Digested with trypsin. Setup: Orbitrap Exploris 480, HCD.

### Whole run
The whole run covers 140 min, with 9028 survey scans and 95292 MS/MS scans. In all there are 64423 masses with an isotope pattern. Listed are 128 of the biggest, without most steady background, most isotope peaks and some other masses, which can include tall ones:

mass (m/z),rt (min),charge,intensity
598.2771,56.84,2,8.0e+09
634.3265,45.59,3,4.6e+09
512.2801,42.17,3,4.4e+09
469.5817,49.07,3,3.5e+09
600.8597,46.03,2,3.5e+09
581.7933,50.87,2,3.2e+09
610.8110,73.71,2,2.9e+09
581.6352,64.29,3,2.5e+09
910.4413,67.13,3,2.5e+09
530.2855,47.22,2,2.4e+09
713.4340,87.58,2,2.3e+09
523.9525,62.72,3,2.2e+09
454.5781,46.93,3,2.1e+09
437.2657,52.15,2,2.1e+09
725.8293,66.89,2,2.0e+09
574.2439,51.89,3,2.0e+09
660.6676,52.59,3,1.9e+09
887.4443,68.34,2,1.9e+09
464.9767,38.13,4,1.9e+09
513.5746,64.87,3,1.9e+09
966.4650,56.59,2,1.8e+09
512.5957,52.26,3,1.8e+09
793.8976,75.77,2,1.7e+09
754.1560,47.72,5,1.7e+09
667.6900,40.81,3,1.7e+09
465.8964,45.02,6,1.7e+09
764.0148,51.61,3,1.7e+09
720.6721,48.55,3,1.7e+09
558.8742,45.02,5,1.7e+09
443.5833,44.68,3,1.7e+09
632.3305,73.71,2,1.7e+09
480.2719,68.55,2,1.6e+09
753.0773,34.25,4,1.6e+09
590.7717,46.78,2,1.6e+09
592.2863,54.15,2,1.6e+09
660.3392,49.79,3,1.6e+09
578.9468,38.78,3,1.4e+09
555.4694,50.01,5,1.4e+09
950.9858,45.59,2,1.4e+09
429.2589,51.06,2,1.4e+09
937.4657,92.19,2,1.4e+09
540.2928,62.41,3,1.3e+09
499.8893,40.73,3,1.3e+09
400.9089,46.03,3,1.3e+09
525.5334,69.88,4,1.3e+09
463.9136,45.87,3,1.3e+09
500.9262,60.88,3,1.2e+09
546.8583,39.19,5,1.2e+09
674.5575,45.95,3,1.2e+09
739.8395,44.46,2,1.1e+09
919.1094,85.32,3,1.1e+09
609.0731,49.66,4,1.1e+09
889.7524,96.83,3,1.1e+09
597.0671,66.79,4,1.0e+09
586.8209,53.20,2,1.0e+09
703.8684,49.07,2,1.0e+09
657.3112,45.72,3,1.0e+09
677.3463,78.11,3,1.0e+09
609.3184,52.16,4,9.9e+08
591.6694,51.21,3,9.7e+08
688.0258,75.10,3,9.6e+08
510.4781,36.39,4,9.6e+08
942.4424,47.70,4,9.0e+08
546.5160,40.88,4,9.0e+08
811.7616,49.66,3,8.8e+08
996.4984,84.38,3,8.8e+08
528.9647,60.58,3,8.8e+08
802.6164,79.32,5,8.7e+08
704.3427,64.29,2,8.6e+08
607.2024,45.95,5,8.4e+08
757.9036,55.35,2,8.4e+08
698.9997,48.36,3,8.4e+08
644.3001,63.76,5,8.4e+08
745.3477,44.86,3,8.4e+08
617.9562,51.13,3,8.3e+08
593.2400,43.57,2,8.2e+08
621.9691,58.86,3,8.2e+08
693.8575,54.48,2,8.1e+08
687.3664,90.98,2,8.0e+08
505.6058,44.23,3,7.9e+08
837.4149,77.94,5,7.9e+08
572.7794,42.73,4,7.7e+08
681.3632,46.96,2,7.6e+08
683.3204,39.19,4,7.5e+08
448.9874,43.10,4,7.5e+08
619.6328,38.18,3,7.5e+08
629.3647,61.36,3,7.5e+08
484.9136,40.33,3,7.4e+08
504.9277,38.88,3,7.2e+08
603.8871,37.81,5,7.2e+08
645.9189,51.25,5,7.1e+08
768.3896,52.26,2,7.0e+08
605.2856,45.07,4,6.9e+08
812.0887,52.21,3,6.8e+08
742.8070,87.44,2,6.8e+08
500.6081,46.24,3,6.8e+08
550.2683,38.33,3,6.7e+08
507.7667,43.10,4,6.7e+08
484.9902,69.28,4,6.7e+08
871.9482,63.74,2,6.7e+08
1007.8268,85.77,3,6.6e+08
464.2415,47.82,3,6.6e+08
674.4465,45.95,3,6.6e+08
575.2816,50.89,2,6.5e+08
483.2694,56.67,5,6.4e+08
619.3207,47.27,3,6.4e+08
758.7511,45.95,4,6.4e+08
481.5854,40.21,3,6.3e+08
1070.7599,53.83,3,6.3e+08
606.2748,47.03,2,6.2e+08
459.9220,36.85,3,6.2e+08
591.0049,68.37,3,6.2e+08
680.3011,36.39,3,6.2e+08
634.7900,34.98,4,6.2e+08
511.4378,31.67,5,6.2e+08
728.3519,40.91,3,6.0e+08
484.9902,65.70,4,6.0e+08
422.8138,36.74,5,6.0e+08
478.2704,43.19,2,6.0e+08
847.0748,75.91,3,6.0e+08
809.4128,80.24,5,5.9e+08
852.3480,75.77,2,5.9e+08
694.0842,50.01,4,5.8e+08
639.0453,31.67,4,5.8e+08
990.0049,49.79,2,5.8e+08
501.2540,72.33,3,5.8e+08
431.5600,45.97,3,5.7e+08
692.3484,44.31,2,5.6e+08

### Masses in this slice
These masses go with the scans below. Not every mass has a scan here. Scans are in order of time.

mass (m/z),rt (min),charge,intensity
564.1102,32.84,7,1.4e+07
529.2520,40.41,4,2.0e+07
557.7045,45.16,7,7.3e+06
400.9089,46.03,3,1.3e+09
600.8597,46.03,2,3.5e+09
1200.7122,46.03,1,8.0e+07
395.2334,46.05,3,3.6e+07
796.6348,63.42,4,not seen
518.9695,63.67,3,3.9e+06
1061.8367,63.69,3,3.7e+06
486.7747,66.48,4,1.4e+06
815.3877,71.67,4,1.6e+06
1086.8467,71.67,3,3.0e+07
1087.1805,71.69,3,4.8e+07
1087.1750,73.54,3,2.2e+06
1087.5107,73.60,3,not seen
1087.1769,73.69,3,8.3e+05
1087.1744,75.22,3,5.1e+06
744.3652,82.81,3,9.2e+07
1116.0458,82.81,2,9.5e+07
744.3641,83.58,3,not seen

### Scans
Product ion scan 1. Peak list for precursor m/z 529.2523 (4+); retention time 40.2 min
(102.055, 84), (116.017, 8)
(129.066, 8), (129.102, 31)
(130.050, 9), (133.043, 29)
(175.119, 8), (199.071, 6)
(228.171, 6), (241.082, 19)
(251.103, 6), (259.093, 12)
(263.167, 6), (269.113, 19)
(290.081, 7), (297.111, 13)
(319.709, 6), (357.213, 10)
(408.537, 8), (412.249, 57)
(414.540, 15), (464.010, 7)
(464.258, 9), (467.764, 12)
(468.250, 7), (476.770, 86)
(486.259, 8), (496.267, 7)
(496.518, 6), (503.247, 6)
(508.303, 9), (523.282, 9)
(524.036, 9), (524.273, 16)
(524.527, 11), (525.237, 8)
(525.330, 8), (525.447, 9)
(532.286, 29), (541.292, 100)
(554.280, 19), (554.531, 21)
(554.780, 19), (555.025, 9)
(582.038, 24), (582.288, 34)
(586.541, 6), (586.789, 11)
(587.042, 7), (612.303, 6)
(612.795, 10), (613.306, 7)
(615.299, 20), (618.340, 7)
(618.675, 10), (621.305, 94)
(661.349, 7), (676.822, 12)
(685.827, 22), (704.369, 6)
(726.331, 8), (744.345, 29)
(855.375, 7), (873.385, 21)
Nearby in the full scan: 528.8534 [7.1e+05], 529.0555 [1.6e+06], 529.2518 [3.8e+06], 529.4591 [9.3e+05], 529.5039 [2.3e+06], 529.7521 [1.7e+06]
Putative IDs:
- VEEKEEETGVADLLYDQF - 60%
Fragment annotation: 486.26 (b4); 615.30 (b5 +E); 744.35 (b6 +E); 873.39 (b7 +E); 468.25 (b4-H2O); 726.33 (b6-H2O); 855.38 (b7-H2O); 102.06 (imm E)

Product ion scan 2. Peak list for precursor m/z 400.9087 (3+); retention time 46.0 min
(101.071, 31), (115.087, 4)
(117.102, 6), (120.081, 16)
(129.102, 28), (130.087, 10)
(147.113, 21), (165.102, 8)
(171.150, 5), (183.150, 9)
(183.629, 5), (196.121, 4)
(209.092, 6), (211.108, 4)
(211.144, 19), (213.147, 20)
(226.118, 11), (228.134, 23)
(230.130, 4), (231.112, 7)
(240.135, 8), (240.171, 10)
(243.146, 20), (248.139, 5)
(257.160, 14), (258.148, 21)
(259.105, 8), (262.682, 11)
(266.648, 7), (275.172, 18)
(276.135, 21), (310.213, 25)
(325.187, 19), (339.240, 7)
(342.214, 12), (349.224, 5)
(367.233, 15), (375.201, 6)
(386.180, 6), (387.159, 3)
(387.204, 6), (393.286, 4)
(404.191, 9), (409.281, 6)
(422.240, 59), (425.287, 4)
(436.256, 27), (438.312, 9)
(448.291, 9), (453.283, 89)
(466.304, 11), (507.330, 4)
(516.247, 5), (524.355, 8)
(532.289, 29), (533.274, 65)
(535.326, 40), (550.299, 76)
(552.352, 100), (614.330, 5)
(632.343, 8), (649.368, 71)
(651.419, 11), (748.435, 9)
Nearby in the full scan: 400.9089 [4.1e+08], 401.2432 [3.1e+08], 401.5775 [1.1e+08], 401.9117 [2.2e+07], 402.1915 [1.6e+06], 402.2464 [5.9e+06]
Putative IDs:
- NKPLVVQFQK - 99%
Fragment annotation: 147.11 (y1 +K); 275.17 (y2 +Q); 422.24 (y3 +F); 550.30 (y4 +Q); 649.37 (y5 +V); 325.19 (y5(2+)); 748.44 (y6 +V); 243.15 (b2 +NK); 453.28 (b4 +PL); 552.35 (b5 +V); 651.42 (b6 +V); 129.10 (y1-H2O); 130.09 (y1-NH3); 257.16 (y2-H2O); 258.15 (y2-NH3); 532.29 (y4-H2O); 533.27 (y4-NH3); 632.34 (y5-NH3); 226.12 (b2-NH3); 436.26 (b4-NH3); 535.33 (b5-NH3); 425.29 (a4); 524.36 (a5); 183.15 (internal PL-CO); 211.14 (internal PL); 228.13 (internal VQ); 248.14 (internal QF-CO); 276.14 (internal QF); 310.21 (internal PLV); 339.24 (internal KPL); 375.20 (internal VQF); 404.19 (internal QFQ); 409.28 (internal PLVV); 101.07 (imm Q); 120.08 (imm F)

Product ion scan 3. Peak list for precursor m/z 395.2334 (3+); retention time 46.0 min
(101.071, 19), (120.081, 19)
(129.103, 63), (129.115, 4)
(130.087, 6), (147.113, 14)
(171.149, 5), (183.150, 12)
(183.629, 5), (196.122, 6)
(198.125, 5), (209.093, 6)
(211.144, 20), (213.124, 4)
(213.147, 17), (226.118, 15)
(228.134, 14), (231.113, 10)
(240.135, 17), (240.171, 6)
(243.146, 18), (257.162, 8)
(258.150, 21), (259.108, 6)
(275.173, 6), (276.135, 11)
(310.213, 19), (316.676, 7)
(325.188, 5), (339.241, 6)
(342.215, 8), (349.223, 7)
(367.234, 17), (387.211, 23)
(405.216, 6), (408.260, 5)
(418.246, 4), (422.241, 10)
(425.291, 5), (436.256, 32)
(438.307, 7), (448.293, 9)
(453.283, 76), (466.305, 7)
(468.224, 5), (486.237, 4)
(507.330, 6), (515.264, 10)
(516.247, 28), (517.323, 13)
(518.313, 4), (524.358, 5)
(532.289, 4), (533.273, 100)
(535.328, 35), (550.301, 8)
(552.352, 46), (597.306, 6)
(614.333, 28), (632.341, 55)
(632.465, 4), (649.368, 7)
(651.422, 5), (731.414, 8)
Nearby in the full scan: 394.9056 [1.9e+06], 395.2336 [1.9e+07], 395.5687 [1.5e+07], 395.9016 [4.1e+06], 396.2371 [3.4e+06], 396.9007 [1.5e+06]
Putative IDs: none found

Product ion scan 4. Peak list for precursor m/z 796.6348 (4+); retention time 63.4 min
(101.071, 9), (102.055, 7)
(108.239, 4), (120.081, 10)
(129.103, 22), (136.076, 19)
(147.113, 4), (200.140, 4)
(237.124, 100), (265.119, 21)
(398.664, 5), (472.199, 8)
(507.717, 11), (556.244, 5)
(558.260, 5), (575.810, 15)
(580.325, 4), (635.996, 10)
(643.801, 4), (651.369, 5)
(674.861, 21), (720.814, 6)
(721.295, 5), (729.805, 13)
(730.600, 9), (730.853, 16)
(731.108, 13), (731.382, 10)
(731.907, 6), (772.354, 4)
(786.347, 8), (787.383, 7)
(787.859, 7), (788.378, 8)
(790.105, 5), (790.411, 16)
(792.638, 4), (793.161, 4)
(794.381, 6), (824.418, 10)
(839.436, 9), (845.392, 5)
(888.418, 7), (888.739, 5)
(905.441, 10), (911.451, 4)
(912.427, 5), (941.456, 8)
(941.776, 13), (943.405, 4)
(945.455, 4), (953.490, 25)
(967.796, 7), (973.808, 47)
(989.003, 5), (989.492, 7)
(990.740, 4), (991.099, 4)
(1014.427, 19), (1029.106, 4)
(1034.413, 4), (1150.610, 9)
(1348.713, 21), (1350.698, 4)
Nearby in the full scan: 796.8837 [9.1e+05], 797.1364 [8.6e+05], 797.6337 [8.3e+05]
Putative IDs:
- TYPSSGSHDQFAPMSELPTPTKPQYTSTK - 90%
Fragment annotation: 147.11 (y1 +K); 824.42 (y7); 1150.61 (y10 +PTK); 575.81 (y10(2+)); 1348.71 (y12 +PT); 674.86 (y12(2+)); 839.44 (y15(2+) +SEL); 953.49 (y17(2+) +PM); 636.00 (y17(3+)); 989.00 (y18(2+) +A); 912.43 (y25(3+)); 941.46 (y26(3+) +S); 973.81 (y27(3+) +P); 730.60 (y27(4+)); 265.12 (b2 +TY); 787.38 (b22(3+)); 129.10 (y1-H2O); 237.12 (a2); 558.26 (internal PMSEL); 101.07 (imm Q); 102.06 (imm E); 120.08 (imm F); 136.08 (imm Y); 730.85 (y27(4+) M+1); 731.11 (y27(4+) M+2)

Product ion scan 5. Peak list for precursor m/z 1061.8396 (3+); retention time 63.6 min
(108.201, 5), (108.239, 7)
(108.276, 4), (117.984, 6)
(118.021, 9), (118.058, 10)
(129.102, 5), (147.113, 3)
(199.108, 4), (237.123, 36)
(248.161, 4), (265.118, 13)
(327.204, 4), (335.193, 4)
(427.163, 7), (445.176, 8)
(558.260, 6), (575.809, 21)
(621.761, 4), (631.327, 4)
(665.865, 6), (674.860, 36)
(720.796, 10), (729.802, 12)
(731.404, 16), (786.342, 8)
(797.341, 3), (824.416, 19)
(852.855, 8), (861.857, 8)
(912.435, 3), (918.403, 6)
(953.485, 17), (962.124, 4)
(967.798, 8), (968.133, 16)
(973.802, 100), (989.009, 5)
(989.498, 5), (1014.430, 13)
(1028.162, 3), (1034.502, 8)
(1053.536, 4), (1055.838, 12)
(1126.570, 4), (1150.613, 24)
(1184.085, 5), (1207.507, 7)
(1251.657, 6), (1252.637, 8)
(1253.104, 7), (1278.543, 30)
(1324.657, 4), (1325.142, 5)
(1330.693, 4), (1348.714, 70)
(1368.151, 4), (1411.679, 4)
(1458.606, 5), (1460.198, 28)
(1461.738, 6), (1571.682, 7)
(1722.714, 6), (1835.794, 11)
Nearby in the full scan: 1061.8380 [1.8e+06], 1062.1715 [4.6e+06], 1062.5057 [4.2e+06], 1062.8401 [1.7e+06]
The same neutral mass as scan 4, at another charge and at about the same time. The peaks in common include that scan's y7, y10, y10(2+), y12, y12(2+), y17(2+), y18(2+) and y27(3+).
Putative IDs:
- TYPSSGSHDQFAPMSELPTPTKPQYTSTK - 99%
Fragment annotation: 147.11 (y1 +K); 248.16 (y2 +T); 335.19 (y3 +S); 824.42 (y7); 1150.61 (y10 +PTK); 575.81 (y10(2+)); 1251.66 (y11 +T); 1348.71 (y12 +P); 674.86 (y12(2+)); 731.40 (y13(2+) +L); 953.49 (y17(2+)); 989.01 (y18(2+) +A); 1126.57 (y20(2+) +QF); 1184.09 (y21(2+) +D); 1368.15 (y25(2+)); 1411.68 (y26(2+) +S); 1460.20 (y27(2+) +P); 973.80 (y27(3+)); 1028.16 (y28(3+) +Y); 265.12 (b2 +TY); 1207.51 (b11); 1278.54 (b12 +A); 797.34 (b15(2+) +PMS); 1722.71 (b16 +E); 861.86 (b16(2+)); 1835.79 (b17 +L); 918.40 (b17(2+)); 129.10 (y1-H2O); 1330.69 (y12-H2O); 1053.54 (y19-H2O(2+)); 852.86 (b16-H2O(2+)); 237.12 (a2); 1055.84 (prec-H2O(3+)); 199.11 (internal PT); 327.20 (internal PTK); 445.18 (internal PMSE); 558.26 (internal PMSEL)

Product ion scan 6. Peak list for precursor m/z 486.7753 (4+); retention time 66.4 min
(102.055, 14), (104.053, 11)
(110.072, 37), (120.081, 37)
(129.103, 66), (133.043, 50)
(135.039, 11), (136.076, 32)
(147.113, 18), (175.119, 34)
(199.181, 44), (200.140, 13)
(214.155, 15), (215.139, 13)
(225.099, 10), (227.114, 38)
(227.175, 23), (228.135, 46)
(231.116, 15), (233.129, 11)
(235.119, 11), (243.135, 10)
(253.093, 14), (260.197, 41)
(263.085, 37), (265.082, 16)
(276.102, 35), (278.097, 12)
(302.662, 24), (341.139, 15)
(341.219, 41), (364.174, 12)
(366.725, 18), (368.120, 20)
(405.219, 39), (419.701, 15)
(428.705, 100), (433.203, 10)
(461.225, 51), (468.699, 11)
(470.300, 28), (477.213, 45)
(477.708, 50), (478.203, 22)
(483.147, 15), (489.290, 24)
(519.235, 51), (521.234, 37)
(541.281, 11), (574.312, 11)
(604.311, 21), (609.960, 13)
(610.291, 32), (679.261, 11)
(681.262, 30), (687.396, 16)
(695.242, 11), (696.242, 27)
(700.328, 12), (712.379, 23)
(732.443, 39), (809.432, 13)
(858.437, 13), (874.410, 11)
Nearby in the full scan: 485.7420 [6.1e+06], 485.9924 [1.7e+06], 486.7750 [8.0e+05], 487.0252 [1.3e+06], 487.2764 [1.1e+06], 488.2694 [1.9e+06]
Putative IDs:
- ILEFNSKPNTLLLPHHA - 90%
Fragment annotation: 227.11 (y2 +HA); 364.17 (y3 +H); 461.23 (y4 +P); 231.12 (y4(2+)); 574.31 (y5 +L); 687.40 (y6 +L); 227.18 (b2 +IL); 199.18 (a2); 102.06 (imm E); 110.07 (imm H); 120.08 (imm F)

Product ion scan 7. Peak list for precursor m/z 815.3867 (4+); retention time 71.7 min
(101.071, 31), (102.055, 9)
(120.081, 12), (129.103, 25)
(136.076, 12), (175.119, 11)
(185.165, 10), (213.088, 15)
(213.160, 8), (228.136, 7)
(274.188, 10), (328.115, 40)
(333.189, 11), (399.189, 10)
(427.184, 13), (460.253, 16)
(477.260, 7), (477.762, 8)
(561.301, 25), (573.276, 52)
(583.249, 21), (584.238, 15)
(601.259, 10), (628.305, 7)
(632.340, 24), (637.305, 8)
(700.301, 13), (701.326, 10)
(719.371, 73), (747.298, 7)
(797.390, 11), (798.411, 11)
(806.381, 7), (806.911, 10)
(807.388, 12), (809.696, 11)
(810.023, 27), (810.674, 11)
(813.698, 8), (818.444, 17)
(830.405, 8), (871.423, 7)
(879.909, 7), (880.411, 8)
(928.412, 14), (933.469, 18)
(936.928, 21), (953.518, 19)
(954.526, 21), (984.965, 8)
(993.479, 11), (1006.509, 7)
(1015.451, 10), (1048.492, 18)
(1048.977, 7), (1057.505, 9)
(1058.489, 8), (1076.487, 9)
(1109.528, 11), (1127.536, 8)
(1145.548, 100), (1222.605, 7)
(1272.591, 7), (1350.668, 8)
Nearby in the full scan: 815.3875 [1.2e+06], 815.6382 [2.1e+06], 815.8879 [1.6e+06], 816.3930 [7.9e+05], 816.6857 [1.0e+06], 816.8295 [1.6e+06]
Putative IDs:
- EATNNAYSNTEVIHDVNIQPDDVSATGEVR - 90%
Fragment annotation: 175.12 (y1 +R); 274.19 (y2 +V); 460.25 (y4 +GE); 561.30 (y5 +T); 632.34 (y6 +A); 719.37 (y7 +S); 818.44 (y8 +V); 933.47 (y9 +D); 1048.49 (y10 +D); 1145.55 (y11 +P); 573.28 (y11(2+)); 637.31 (y12(2+) +Q); 601.26 (b6); 879.91 (b16(2+)); 936.93 (b17(2+) +N); 993.48 (b18(2+) +I); 1057.51 (b19(2+) +Q); 1127.54 (y11-H2O); 628.31 (y12-H2O(2+)); 583.25 (b6-H2O); 584.24 (b6-NH3); 747.30 (b7-NH3); 928.41 (b17-NH3(2+)); 984.97 (b18-NH3(2+)); 1048.98 (b19-NH3(2+)); 102.06 (a1); 185.17 (internal VI-CO); 213.09 (internal PD); 213.16 (internal VI); 228.14 (internal NI); 328.12 (internal PDD); 427.18 (internal PDDV); 101.07 (imm Q); 136.08 (imm Y); 880.41 (b16(2+) M+1)

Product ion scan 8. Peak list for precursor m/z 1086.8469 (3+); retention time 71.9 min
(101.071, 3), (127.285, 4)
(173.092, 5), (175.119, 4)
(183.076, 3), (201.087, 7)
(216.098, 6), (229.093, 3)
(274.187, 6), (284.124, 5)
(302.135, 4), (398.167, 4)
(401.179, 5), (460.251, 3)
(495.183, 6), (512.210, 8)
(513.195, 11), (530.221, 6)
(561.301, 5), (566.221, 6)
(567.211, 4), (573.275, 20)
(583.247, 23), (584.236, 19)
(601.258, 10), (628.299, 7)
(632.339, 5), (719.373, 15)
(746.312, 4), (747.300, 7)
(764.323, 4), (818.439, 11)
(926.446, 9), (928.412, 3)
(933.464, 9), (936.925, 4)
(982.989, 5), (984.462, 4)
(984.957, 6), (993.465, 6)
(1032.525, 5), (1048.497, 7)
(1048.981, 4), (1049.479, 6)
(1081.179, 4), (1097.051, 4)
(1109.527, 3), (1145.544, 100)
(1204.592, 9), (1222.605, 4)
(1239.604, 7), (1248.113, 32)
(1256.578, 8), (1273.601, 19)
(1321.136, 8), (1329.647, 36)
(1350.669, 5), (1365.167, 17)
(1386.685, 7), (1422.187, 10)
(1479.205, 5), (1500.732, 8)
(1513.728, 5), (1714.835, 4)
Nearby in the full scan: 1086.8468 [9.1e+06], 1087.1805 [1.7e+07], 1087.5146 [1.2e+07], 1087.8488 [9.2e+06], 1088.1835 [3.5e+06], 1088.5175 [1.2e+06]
The same neutral mass as scan 7, at another charge and at about the same time. Shared peaks include scan 7's y5, y6, y7, y8, y9, y10, y11 and y11(2+).
Putative IDs:
- EATNNAYSNTEVIHDVNIQPDDVSATGEVR - 99%
Fragment annotation: 175.12 (y1 +R); 274.19 (y2 +V); 460.25 (y4 +GE); 561.30 (y5 +T); 632.34 (y6 +A); 719.37 (y7 +S); 818.44 (y8 +V); 933.46 (y9 +D); 1048.50 (y10 +D); 1145.54 (y11 +P); 573.28 (y11(2+)); 1273.60 (y12 +Q); 1386.69 (y13 +I); 1500.73 (y14 +N); 1714.84 (y16 +DV); 926.45 (y17(2+) +H); 982.99 (y18(2+) +I); 1032.53 (y19(2+) +V); 1097.05 (y20(2+) +E); 1204.59 (y22(2+) +NT); 1248.11 (y23(2+) +S); 1329.65 (y24(2+) +Y); 1365.17 (y25(2+) +A); 1422.19 (y26(2+) +N); 1479.21 (y27(2+) +N); 201.09 (b2 +EA); 302.14 (b3 +T); 530.22 (b5 +NN); 601.26 (b6 +A); 764.32 (b7 +Y); 936.93 (b17(2+)); 993.47 (b18(2+) +I); 1256.58 (y12-NH3); 628.30 (y12-H2O(2+)); 1239.60 (y23-NH3(2+)); 1321.14 (y24-NH3(2+)); 183.08 (b2-H2O); 284.12 (b3-H2O); 398.17 (b4-H2O); 512.21 (b5-H2O); 513.20 (b5-NH3); 583.25 (b6-H2O); 584.24 (b6-NH3); 746.31 (b7-H2O); 747.30 (b7-NH3); 928.41 (b17-NH3(2+)); 984.46 (b18-H2O(2+)); 984.96 (b18-NH3(2+)); 1048.98 (b19-NH3(2+)); 173.09 (a2); 1081.18 (prec-NH3(3+)); 216.10 (internal TN); 229.09 (internal NN); 401.18 (internal ATNN); 101.07 (imm Q); 1049.48 (b19-NH3(2+) M+1)

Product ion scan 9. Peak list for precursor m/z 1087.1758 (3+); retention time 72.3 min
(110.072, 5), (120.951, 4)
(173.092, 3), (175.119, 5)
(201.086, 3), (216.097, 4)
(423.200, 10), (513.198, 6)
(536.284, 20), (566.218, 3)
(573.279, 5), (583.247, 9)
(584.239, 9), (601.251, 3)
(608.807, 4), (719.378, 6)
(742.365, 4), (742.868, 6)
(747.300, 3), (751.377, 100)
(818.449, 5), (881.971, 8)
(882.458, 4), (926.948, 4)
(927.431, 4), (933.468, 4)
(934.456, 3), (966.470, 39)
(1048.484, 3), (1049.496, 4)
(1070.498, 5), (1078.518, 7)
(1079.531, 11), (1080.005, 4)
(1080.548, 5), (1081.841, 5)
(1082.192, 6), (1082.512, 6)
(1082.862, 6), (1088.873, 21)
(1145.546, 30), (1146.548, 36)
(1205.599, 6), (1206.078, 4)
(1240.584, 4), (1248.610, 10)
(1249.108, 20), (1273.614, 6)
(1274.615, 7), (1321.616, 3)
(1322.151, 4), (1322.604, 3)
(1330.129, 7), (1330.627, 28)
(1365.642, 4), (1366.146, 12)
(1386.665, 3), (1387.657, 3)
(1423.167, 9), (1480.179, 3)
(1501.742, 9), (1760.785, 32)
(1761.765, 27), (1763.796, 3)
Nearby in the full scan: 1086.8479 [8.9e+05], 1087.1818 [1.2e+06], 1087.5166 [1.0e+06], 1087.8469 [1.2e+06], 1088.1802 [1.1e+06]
Compared with scan 8, the neutral mass is about 0.99 Da heavier. Shared peaks include that scan's y7, y8, y9, y10, y11, y11(2+), y12 and y13. Moved by the same mass, divided by the ion's charge: that scan's y14 to 1501.74, y17(2+) to 926.95, y23(2+) to 1248.61, y24(2+) to 1330.13, y25(2+) to 1365.64.
Putative IDs:
- EATNNAYSNTEVIHDVN(deam)IQPDDVSATGEVR - 80%
Fragment annotation: 175.12 (y1 +R); 719.38 (y7); 818.45 (y8 +V); 933.47 (y9 +D); 1048.48 (y10 +D); 1145.55 (y11 +P); 573.28 (y11(2+)); 1273.61 (y12 +Q); 1386.67 (y13 +I); 1501.74 (y14 +N(deam)); 926.95 (y17(2+) +HDV); 1248.61 (y23(2+)); 1330.13 (y24(2+) +Y); 1365.64 (y25(2+) +A); 201.09 (b2 +EA); 601.25 (b6); 742.37 (y14-H2O(2+)); 1321.62 (y24-NH3(2+)); 513.20 (b5-NH3); 583.25 (b6-H2O); 584.24 (b6-NH3); 747.30 (b7-NH3); 173.09 (a2); 110.07 (imm H); 742.87 (y14-H2O(2+) M+1); 1049.50 (y10 M+1); 1146.55 (y11 M+1); 1249.11 (y23(2+) M+1); 1274.62 (y12 M+1); 1366.15 (y25(2+) M+1); 1387.66 (y13 M+1)

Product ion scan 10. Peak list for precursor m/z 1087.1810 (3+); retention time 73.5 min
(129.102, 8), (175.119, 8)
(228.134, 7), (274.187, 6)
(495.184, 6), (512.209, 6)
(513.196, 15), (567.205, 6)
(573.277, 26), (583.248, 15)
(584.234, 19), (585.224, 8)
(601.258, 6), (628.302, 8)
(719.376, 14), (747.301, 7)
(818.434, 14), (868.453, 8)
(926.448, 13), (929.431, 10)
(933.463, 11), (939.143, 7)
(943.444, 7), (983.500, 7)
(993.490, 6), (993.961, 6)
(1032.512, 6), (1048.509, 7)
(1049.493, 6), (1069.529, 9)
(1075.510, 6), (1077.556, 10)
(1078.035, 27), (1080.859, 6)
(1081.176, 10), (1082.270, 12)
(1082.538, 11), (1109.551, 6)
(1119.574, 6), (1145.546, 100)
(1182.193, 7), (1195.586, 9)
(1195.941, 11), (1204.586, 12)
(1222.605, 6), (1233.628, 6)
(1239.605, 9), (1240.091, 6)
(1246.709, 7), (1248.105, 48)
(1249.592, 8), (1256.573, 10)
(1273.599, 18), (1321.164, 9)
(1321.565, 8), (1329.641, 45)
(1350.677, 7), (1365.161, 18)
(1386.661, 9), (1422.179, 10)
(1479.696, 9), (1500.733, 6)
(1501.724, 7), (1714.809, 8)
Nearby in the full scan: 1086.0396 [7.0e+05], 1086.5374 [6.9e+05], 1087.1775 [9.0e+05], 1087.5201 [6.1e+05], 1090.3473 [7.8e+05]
Putative IDs:
- EATNNAYSNTEVIHDVNIQPDDVSATGEVR with an M+1 precursor - 90%
Fragment annotation: 175.12 (y1 +R); 274.19 (y2 +V); 719.38 (y7); 818.43 (y8 +V); 933.46 (y9 +D); 1145.55 (y11 +PD); 573.28 (y11(2+)); 1273.60 (y12 +Q); 1500.73 (y14 +NI); 1714.81 (y16 +DV); 926.45 (y17(2+) +H); 1032.51 (y19(2+) +VI); 1204.59 (y22(2+) +NTE); 1248.11 (y23(2+) +S); 1329.64 (y24(2+) +Y); 1365.16 (y25(2+) +A); 1422.18 (y26(2+) +N); 601.26 (b6); 1256.57 (y12-NH3); 628.30 (y12-H2O(2+)); 1195.59 (y22-H2O(2+)); 1239.61 (y23-NH3(2+)); 512.21 (b5-H2O); 513.20 (b5-NH3); 583.25 (b6-H2O); 584.23 (b6-NH3); 747.30 (b7-NH3); 1081.18 (prec-NH3(3+)); 228.13 (internal NI)

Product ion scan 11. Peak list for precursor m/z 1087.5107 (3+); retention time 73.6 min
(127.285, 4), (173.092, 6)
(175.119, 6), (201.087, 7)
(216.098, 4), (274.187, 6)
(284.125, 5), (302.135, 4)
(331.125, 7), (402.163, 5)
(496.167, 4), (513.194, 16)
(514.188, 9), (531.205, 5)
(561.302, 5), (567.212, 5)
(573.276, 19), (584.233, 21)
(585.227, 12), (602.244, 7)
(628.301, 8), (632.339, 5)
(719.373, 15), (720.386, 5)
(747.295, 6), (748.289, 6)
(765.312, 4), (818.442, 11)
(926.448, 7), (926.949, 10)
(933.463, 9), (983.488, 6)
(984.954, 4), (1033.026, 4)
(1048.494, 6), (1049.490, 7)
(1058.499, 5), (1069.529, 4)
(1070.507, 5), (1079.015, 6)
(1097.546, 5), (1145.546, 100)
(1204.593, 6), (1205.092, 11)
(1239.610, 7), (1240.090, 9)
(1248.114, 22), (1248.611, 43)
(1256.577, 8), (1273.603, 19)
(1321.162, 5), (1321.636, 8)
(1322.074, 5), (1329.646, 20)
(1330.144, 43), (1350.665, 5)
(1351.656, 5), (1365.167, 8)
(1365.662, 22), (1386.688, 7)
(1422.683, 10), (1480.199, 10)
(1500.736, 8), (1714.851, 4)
Putative IDs:
- EATN(deam)NAYSNTEVIHDVNIQPDDVSATGEVR with an M+1 precursor - 80%
Fragment annotation: 175.12 (y1 +R); 274.19 (y2 +V); 561.30 (y5 +TGE); 632.34 (y6 +A); 719.37 (y7 +S); 818.44 (y8 +V); 933.46 (y9 +D); 1048.49 (y10 +D); 1145.55 (y11 +P); 573.28 (y11(2+)); 1273.60 (y12 +Q); 1386.69 (y13 +I); 1500.74 (y14 +N); 1714.85 (y16 +DV); 926.45 (y17(2+) +H); 1204.59 (y22(2+)); 1248.11 (y23(2+) +S); 1329.65 (y24(2+) +Y); 1365.17 (y25(2+) +A); 201.09 (b2 +EA); 302.14 (b3 +T); 531.21 (b5 +N(deam)N); 602.24 (b6 +A); 765.31 (b7 +Y); 1256.58 (y12-NH3); 628.30 (y12-H2O(2+)); 1239.61 (y23-NH3(2+)); 284.13 (b3-H2O); 513.19 (b5-H2O); 514.19 (b5-NH3); 584.23 (b6-H2O); 747.30 (b7-H2O); 748.29 (b7-NH3); 984.95 (b18-H2O(2+)); 1049.49 (b19-NH3(2+)); 173.09 (a2); 216.10 (internal NT); 331.13 (internal TN(deam)N); 402.16 (internal ATN(deam)N); 926.95 (y17(2+) M+1); 1205.09 (y22(2+) M+1); 1248.61 (y23(2+) M+1); 1330.14 (y24(2+) M+1); 1365.66 (y25(2+) M+1)

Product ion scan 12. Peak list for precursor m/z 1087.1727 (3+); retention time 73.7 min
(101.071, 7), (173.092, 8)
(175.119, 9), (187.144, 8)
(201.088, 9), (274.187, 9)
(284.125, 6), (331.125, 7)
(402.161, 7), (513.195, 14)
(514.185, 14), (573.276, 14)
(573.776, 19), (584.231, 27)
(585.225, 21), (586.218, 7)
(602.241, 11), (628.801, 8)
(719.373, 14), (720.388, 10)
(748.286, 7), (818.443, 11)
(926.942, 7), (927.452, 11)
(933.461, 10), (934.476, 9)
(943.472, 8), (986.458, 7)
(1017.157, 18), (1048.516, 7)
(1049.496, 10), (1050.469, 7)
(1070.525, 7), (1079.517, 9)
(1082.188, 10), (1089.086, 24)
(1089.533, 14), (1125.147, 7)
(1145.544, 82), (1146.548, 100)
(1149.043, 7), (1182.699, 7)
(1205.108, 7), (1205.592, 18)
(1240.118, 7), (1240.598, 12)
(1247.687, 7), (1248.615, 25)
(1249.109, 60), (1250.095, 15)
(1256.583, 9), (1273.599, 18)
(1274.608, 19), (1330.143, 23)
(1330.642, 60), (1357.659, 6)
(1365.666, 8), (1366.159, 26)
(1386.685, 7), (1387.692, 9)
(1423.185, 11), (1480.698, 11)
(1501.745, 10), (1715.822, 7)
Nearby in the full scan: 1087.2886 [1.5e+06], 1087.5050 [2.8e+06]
Relative to scan 8, this peptide measures about 0.98 Da heavier. Recurring here: that scan's y2, y7, y8, y9, y11, y11(2+), y12 and y13. Moved by the same mass, divided by the ion's charge: scan 8's y16 to 1715.82, y17(2+) to 926.94, y23(2+) to 1248.62, y24(2+) to 1330.14, y25(2+) to 1365.67.
Putative IDs:
- EATNNAYSNTEVIHDVN(deam)IQPDDVSATGEVR - 60%
- EATNNAYSNTEVIHDVNIQ(deam)PDDVSATGEVR - 25%
The site of the modification is ambiguous.
Fragment annotation under the best match: 175.12 (y1 +R); 274.19 (y2 +V); 719.37 (y7); 818.44 (y8 +V); 933.46 (y9 +D); 1145.54 (y11 +PD); 573.28 (y11(2+)); 1273.60 (y12 +Q); 1386.69 (y13 +I); 1715.82 (y16 +DVN(deam)); 926.94 (y17(2+) +H); 1248.62 (y23(2+)); 1330.14 (y24(2+) +Y); 1365.67 (y25(2+) +A); 201.09 (b2 +EA); 1256.58 (y12-NH3); 628.80 (y12-NH3(2+)); 284.13 (b3-H2O); 513.20 (b5-NH3); 584.23 (b6-NH3); 173.09 (a2); 101.07 (imm Q); 573.78 (y11(2+) M+1); 927.45 (y17(2+) M+1); 1146.55 (y11 M+1); 1249.11 (y23(2+) M+1); 1274.61 (y12 M+1); 1330.64 (y24(2+) M+1); 1387.69 (y13 M+1)

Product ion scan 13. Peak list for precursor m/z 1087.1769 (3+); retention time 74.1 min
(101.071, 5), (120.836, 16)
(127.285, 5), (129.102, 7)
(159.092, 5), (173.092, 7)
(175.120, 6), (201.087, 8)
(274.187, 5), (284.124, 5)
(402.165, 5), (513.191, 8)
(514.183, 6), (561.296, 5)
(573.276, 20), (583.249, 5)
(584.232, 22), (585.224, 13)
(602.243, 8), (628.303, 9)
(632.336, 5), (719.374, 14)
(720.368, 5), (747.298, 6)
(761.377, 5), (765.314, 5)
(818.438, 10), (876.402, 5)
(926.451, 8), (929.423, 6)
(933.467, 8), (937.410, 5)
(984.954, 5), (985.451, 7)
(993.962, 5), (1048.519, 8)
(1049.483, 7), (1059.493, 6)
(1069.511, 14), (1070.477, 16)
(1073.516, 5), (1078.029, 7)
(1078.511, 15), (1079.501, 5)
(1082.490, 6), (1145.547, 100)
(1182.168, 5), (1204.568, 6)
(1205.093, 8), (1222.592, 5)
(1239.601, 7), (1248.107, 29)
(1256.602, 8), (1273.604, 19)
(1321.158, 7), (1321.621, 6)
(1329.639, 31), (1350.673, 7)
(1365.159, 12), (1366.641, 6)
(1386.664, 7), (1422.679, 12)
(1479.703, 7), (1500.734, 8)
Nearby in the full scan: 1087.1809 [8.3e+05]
Compared with scan 8, the neutral mass is about 0.99 Da heavier. Recurring here: scan 8's y11, y11(2+), y12, y14, y17(2+), y23(2+), y24(2+) and y25(2+). Shifted by that mass, divided by the ion's charge: scan 8's b6 to 602.24, b7 to 765.31, b17(2+) to 937.41, b18(2+) to 993.96, y26(2+) to 1422.68.
Putative IDs:
- EATNN(deam)AYSNTEVIHDVNIQPDDVSATGEVR - 60%
- EATN(deam)NAYSNTEVIHDVNIQPDDVSATGEVR - 40%
The site of the modification is ambiguous.
Fragment annotation under the best match: 175.12 (y1 +R); 274.19 (y2 +V); 561.30 (y5 +TGE); 632.34 (y6 +A); 719.37 (y7 +S); 818.44 (y8 +V); 933.47 (y9 +D); 1145.55 (y11 +PD); 573.28 (y11(2+)); 1273.60 (y12 +Q); 1500.73 (y14 +NI); 926.45 (y17(2+) +HDV); 1248.11 (y23(2+)); 1329.64 (y24(2+) +Y); 1365.16 (y25(2+) +A); 1422.68 (y26(2+) +N(deam)); 1479.70 (y27(2+) +N); 201.09 (b2 +EA); 602.24 (b6); 765.31 (b7 +Y); 937.41 (b17(2+)); 993.96 (b18(2+) +I); 628.30 (y12-H2O(2+)); 1239.60 (y23-NH3(2+)); 284.12 (b3-H2O); 513.19 (b5-H2O); 514.18 (b5-NH3); 584.23 (b6-H2O); 585.22 (b6-NH3); 747.30 (b7-H2O); 984.95 (b18-H2O(2+)); 985.45 (b18-NH3(2+)); 1049.48 (b19-NH3(2+)); 173.09 (a2); 402.17 (internal ATNN(deam)); 101.07 (imm Q)

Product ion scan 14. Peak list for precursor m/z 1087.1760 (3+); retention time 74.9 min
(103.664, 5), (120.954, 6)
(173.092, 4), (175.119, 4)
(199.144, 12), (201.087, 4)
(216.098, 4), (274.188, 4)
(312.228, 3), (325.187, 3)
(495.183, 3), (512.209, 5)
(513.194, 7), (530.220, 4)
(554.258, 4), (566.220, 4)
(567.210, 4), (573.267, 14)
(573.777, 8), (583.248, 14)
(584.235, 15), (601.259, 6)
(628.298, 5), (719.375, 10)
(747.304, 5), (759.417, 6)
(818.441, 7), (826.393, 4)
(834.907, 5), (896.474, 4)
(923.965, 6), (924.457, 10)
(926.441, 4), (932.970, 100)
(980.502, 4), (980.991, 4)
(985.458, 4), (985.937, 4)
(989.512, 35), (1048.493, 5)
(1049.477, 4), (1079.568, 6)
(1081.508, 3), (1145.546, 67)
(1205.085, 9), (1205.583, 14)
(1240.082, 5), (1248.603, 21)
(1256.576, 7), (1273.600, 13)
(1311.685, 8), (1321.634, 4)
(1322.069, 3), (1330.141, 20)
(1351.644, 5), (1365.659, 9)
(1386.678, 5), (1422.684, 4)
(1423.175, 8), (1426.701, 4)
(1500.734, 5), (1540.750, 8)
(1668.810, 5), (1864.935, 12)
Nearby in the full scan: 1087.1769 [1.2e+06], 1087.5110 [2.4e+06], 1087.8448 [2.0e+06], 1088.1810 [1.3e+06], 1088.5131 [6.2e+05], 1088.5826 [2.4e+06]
Relative to scan 8, the neutral mass is about 0.99 Da heavier. The peaks in common include scan 8's y8, y10, y11, y11(2+), y12, y13, y14 and y17(2+). Shifted by that mass, divided by the ion's charge: scan 8's y22(2+) to 1205.09, y23(2+) to 1248.60, y24(2+) to 1330.14, y25(2+) to 1365.66, y26(2+) to 1422.68.
Putative IDs:
- EATNNAYSN(deam)TEVIHDVNIQPDDVSATGEVR - 90%
Fragment annotation: 175.12 (y1 +R); 274.19 (y2 +V); 719.38 (y7); 818.44 (y8 +V); 1048.49 (y10 +DD); 1145.55 (y11 +P); 573.27 (y11(2+)); 1273.60 (y12 +Q); 1386.68 (y13 +I); 1500.73 (y14 +N); 926.44 (y17(2+) +HDV); 1205.09 (y22(2+)); 1248.60 (y23(2+) +S); 1330.14 (y24(2+) +Y); 1365.66 (y25(2+) +A); 1422.68 (y26(2+) +N); 201.09 (b2 +EA); 530.22 (b5 +TNN); 601.26 (b6 +A); 1256.58 (y12-NH3); 628.30 (y12-H2O(2+)); 1240.08 (y23-NH3(2+)); 1321.63 (y24-NH3(2+)); 512.21 (b5-H2O); 513.19 (b5-NH3); 583.25 (b6-H2O); 584.24 (b6-NH3); 747.30 (b7-NH3); 985.46 (b18-NH3(2+)); 1049.48 (b19-NH3(2+)); 173.09 (a2); 1081.51 (prec-NH3(3+)); 216.10 (internal TN); 1205.58 (y22(2+) M+1); 1423.18 (y26(2+) M+1)

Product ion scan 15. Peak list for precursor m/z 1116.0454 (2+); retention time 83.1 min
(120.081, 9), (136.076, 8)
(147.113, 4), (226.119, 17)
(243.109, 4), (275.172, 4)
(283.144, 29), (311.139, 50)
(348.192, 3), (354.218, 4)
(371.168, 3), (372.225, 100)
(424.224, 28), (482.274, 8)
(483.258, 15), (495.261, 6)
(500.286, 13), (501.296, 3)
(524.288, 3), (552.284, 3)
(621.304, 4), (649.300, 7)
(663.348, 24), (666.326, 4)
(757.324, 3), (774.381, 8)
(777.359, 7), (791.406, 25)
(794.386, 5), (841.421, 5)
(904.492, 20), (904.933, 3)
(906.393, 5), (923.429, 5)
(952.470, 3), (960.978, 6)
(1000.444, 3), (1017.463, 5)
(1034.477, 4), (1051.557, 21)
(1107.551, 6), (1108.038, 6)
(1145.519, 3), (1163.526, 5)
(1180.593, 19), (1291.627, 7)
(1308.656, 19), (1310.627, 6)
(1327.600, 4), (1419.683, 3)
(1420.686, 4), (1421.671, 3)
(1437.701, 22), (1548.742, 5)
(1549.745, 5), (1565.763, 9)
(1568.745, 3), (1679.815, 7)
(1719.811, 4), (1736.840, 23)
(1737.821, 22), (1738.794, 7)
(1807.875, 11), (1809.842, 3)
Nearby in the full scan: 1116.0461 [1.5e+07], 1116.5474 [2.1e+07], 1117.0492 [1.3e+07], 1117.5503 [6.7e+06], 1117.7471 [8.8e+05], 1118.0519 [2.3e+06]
Putative IDs:
- FYLAGNQEQEFLQYQPQK - 99%
Fragment annotation: 147.11 (y1 +K); 275.17 (y2 +Q); 372.23 (y3 +P); 500.29 (y4 +Q); 663.35 (y5 +Y); 791.41 (y6 +Q); 904.49 (y7 +L); 1051.56 (y8 +F); 1180.59 (y9 +E); 1308.66 (y10 +Q); 1437.70 (y11 +E); 1565.76 (y12 +Q); 1679.82 (y13 +N); 1736.84 (y14 +G); 1807.88 (y15 +A); 960.98 (y16(2+) +L); 311.14 (b2 +FY); 424.22 (b3 +L); 495.26 (b4 +A); 552.28 (b5 +G); 666.33 (b6 +N); 794.39 (b7 +Q); 923.43 (b8 +E); 1327.60 (b11 +QEF); 1568.75 (b13 +LQ); 482.27 (y4-H2O); 483.26 (y4-NH3); 774.38 (y6-NH3); 1291.63 (y10-NH3); 1419.68 (y11-H2O); 1420.69 (y11-NH3); 1548.74 (y12-NH3); 1719.81 (y14-NH3); 952.47 (y16-NH3(2+)); 649.30 (b6-NH3); 777.36 (b7-NH3); 906.39 (b8-NH3); 283.14 (a2); 524.29 (a5); 226.12 (internal QP); 243.11 (internal NQ); 348.19 (internal YLA); 371.17 (internal AGNQ); 120.08 (imm F); 136.08 (imm Y); 1549.75 (y12-NH3 M+1)

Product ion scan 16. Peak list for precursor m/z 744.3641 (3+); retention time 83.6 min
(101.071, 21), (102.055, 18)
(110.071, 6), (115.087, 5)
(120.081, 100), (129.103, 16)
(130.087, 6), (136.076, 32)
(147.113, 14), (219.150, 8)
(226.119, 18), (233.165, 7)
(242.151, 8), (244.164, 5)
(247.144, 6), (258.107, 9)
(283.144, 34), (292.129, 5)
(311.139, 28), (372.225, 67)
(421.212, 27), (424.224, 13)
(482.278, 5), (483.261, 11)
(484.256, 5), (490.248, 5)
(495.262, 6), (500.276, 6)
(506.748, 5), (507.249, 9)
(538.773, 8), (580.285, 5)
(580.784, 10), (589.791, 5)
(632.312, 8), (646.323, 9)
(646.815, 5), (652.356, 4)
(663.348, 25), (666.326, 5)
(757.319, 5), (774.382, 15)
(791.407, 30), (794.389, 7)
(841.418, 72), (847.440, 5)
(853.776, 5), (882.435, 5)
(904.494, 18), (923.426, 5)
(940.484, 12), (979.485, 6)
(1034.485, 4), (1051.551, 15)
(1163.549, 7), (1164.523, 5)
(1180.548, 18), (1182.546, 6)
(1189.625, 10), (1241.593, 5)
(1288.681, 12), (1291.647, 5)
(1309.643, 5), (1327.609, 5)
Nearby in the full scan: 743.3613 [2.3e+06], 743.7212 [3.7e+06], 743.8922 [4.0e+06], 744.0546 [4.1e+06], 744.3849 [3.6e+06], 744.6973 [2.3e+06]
The same neutral mass as scan 15, in a different charge state. The peaks in common include that scan's b8, b11, y1, y3, y5, y6, y7 and y8.
Putative IDs:
- FYLAGNQEQEFLQYQPQK - 99%
Fragment annotation: 147.11 (y1 +K); 372.23 (y3 +PQ); 663.35 (y5 +YQ); 791.41 (y6 +Q); 904.49 (y7 +L); 1051.55 (y8 +F); 311.14 (b2 +FY); 424.22 (b3 +L); 495.26 (b4 +A); 666.33 (b6 +GN); 794.39 (b7 +Q); 923.43 (b8 +E); 1327.61 (b11 +QEF); 129.10 (y1-H2O); 130.09 (y1-NH3); 483.26 (y4-NH3); 646.32 (y5-NH3); 774.38 (y6-NH3); 1291.65 (y10-NH3); 283.14 (a2); 226.12 (internal QP); 242.15 (internal LQ); 258.11 (internal QE); 292.13 (internal QY); 101.07 (imm Q); 102.06 (imm E); 120.08 (imm F); 136.08 (imm Y)

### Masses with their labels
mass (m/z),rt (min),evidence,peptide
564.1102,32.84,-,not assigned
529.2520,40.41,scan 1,VEEKEEETGVADLLYDQF (uncertain)
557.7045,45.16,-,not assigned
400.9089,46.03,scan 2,NKPLVVQFQK
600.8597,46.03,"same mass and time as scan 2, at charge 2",NKPLVVQFQK
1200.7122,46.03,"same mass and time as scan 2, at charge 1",NKPLVVQFQK
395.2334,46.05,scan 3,not assigned
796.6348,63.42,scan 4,TYPSSGSHDQFAPMSELPTPTKPQYTSTK
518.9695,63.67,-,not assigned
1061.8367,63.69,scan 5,TYPSSGSHDQFAPMSELPTPTKPQYTSTK
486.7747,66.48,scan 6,ILEFNSKPNTLLLPHHA
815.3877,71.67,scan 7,EATNNAYSNTEVIHDVNIQPDDVSATGEVR
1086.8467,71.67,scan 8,EATNNAYSNTEVIHDVNIQPDDVSATGEVR
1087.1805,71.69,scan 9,EATNNAYSNTEVIHDVN(deam)IQPDDVSATGEVR (uncertain)
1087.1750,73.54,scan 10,EATNNAYSNTEVIHDVNIQPDDVSATGEVR with an M+1 precursor
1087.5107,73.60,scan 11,EATN(deam)NAYSNTEVIHDVNIQPDDVSATGEVR with an M+1 precursor (uncertain)
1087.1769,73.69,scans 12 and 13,EATNNAYSNTEVIHDVN(deam)IQPDDVSATGEVR (site uncertain)
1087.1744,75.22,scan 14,EATNNAYSN(deam)TEVIHDVNIQPDDVSATGEVR
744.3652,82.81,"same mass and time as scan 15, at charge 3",FYLAGNQEQEFLQYQPQK
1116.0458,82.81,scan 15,FYLAGNQEQEFLQYQPQK
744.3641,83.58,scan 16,FYLAGNQEQEFLQYQPQK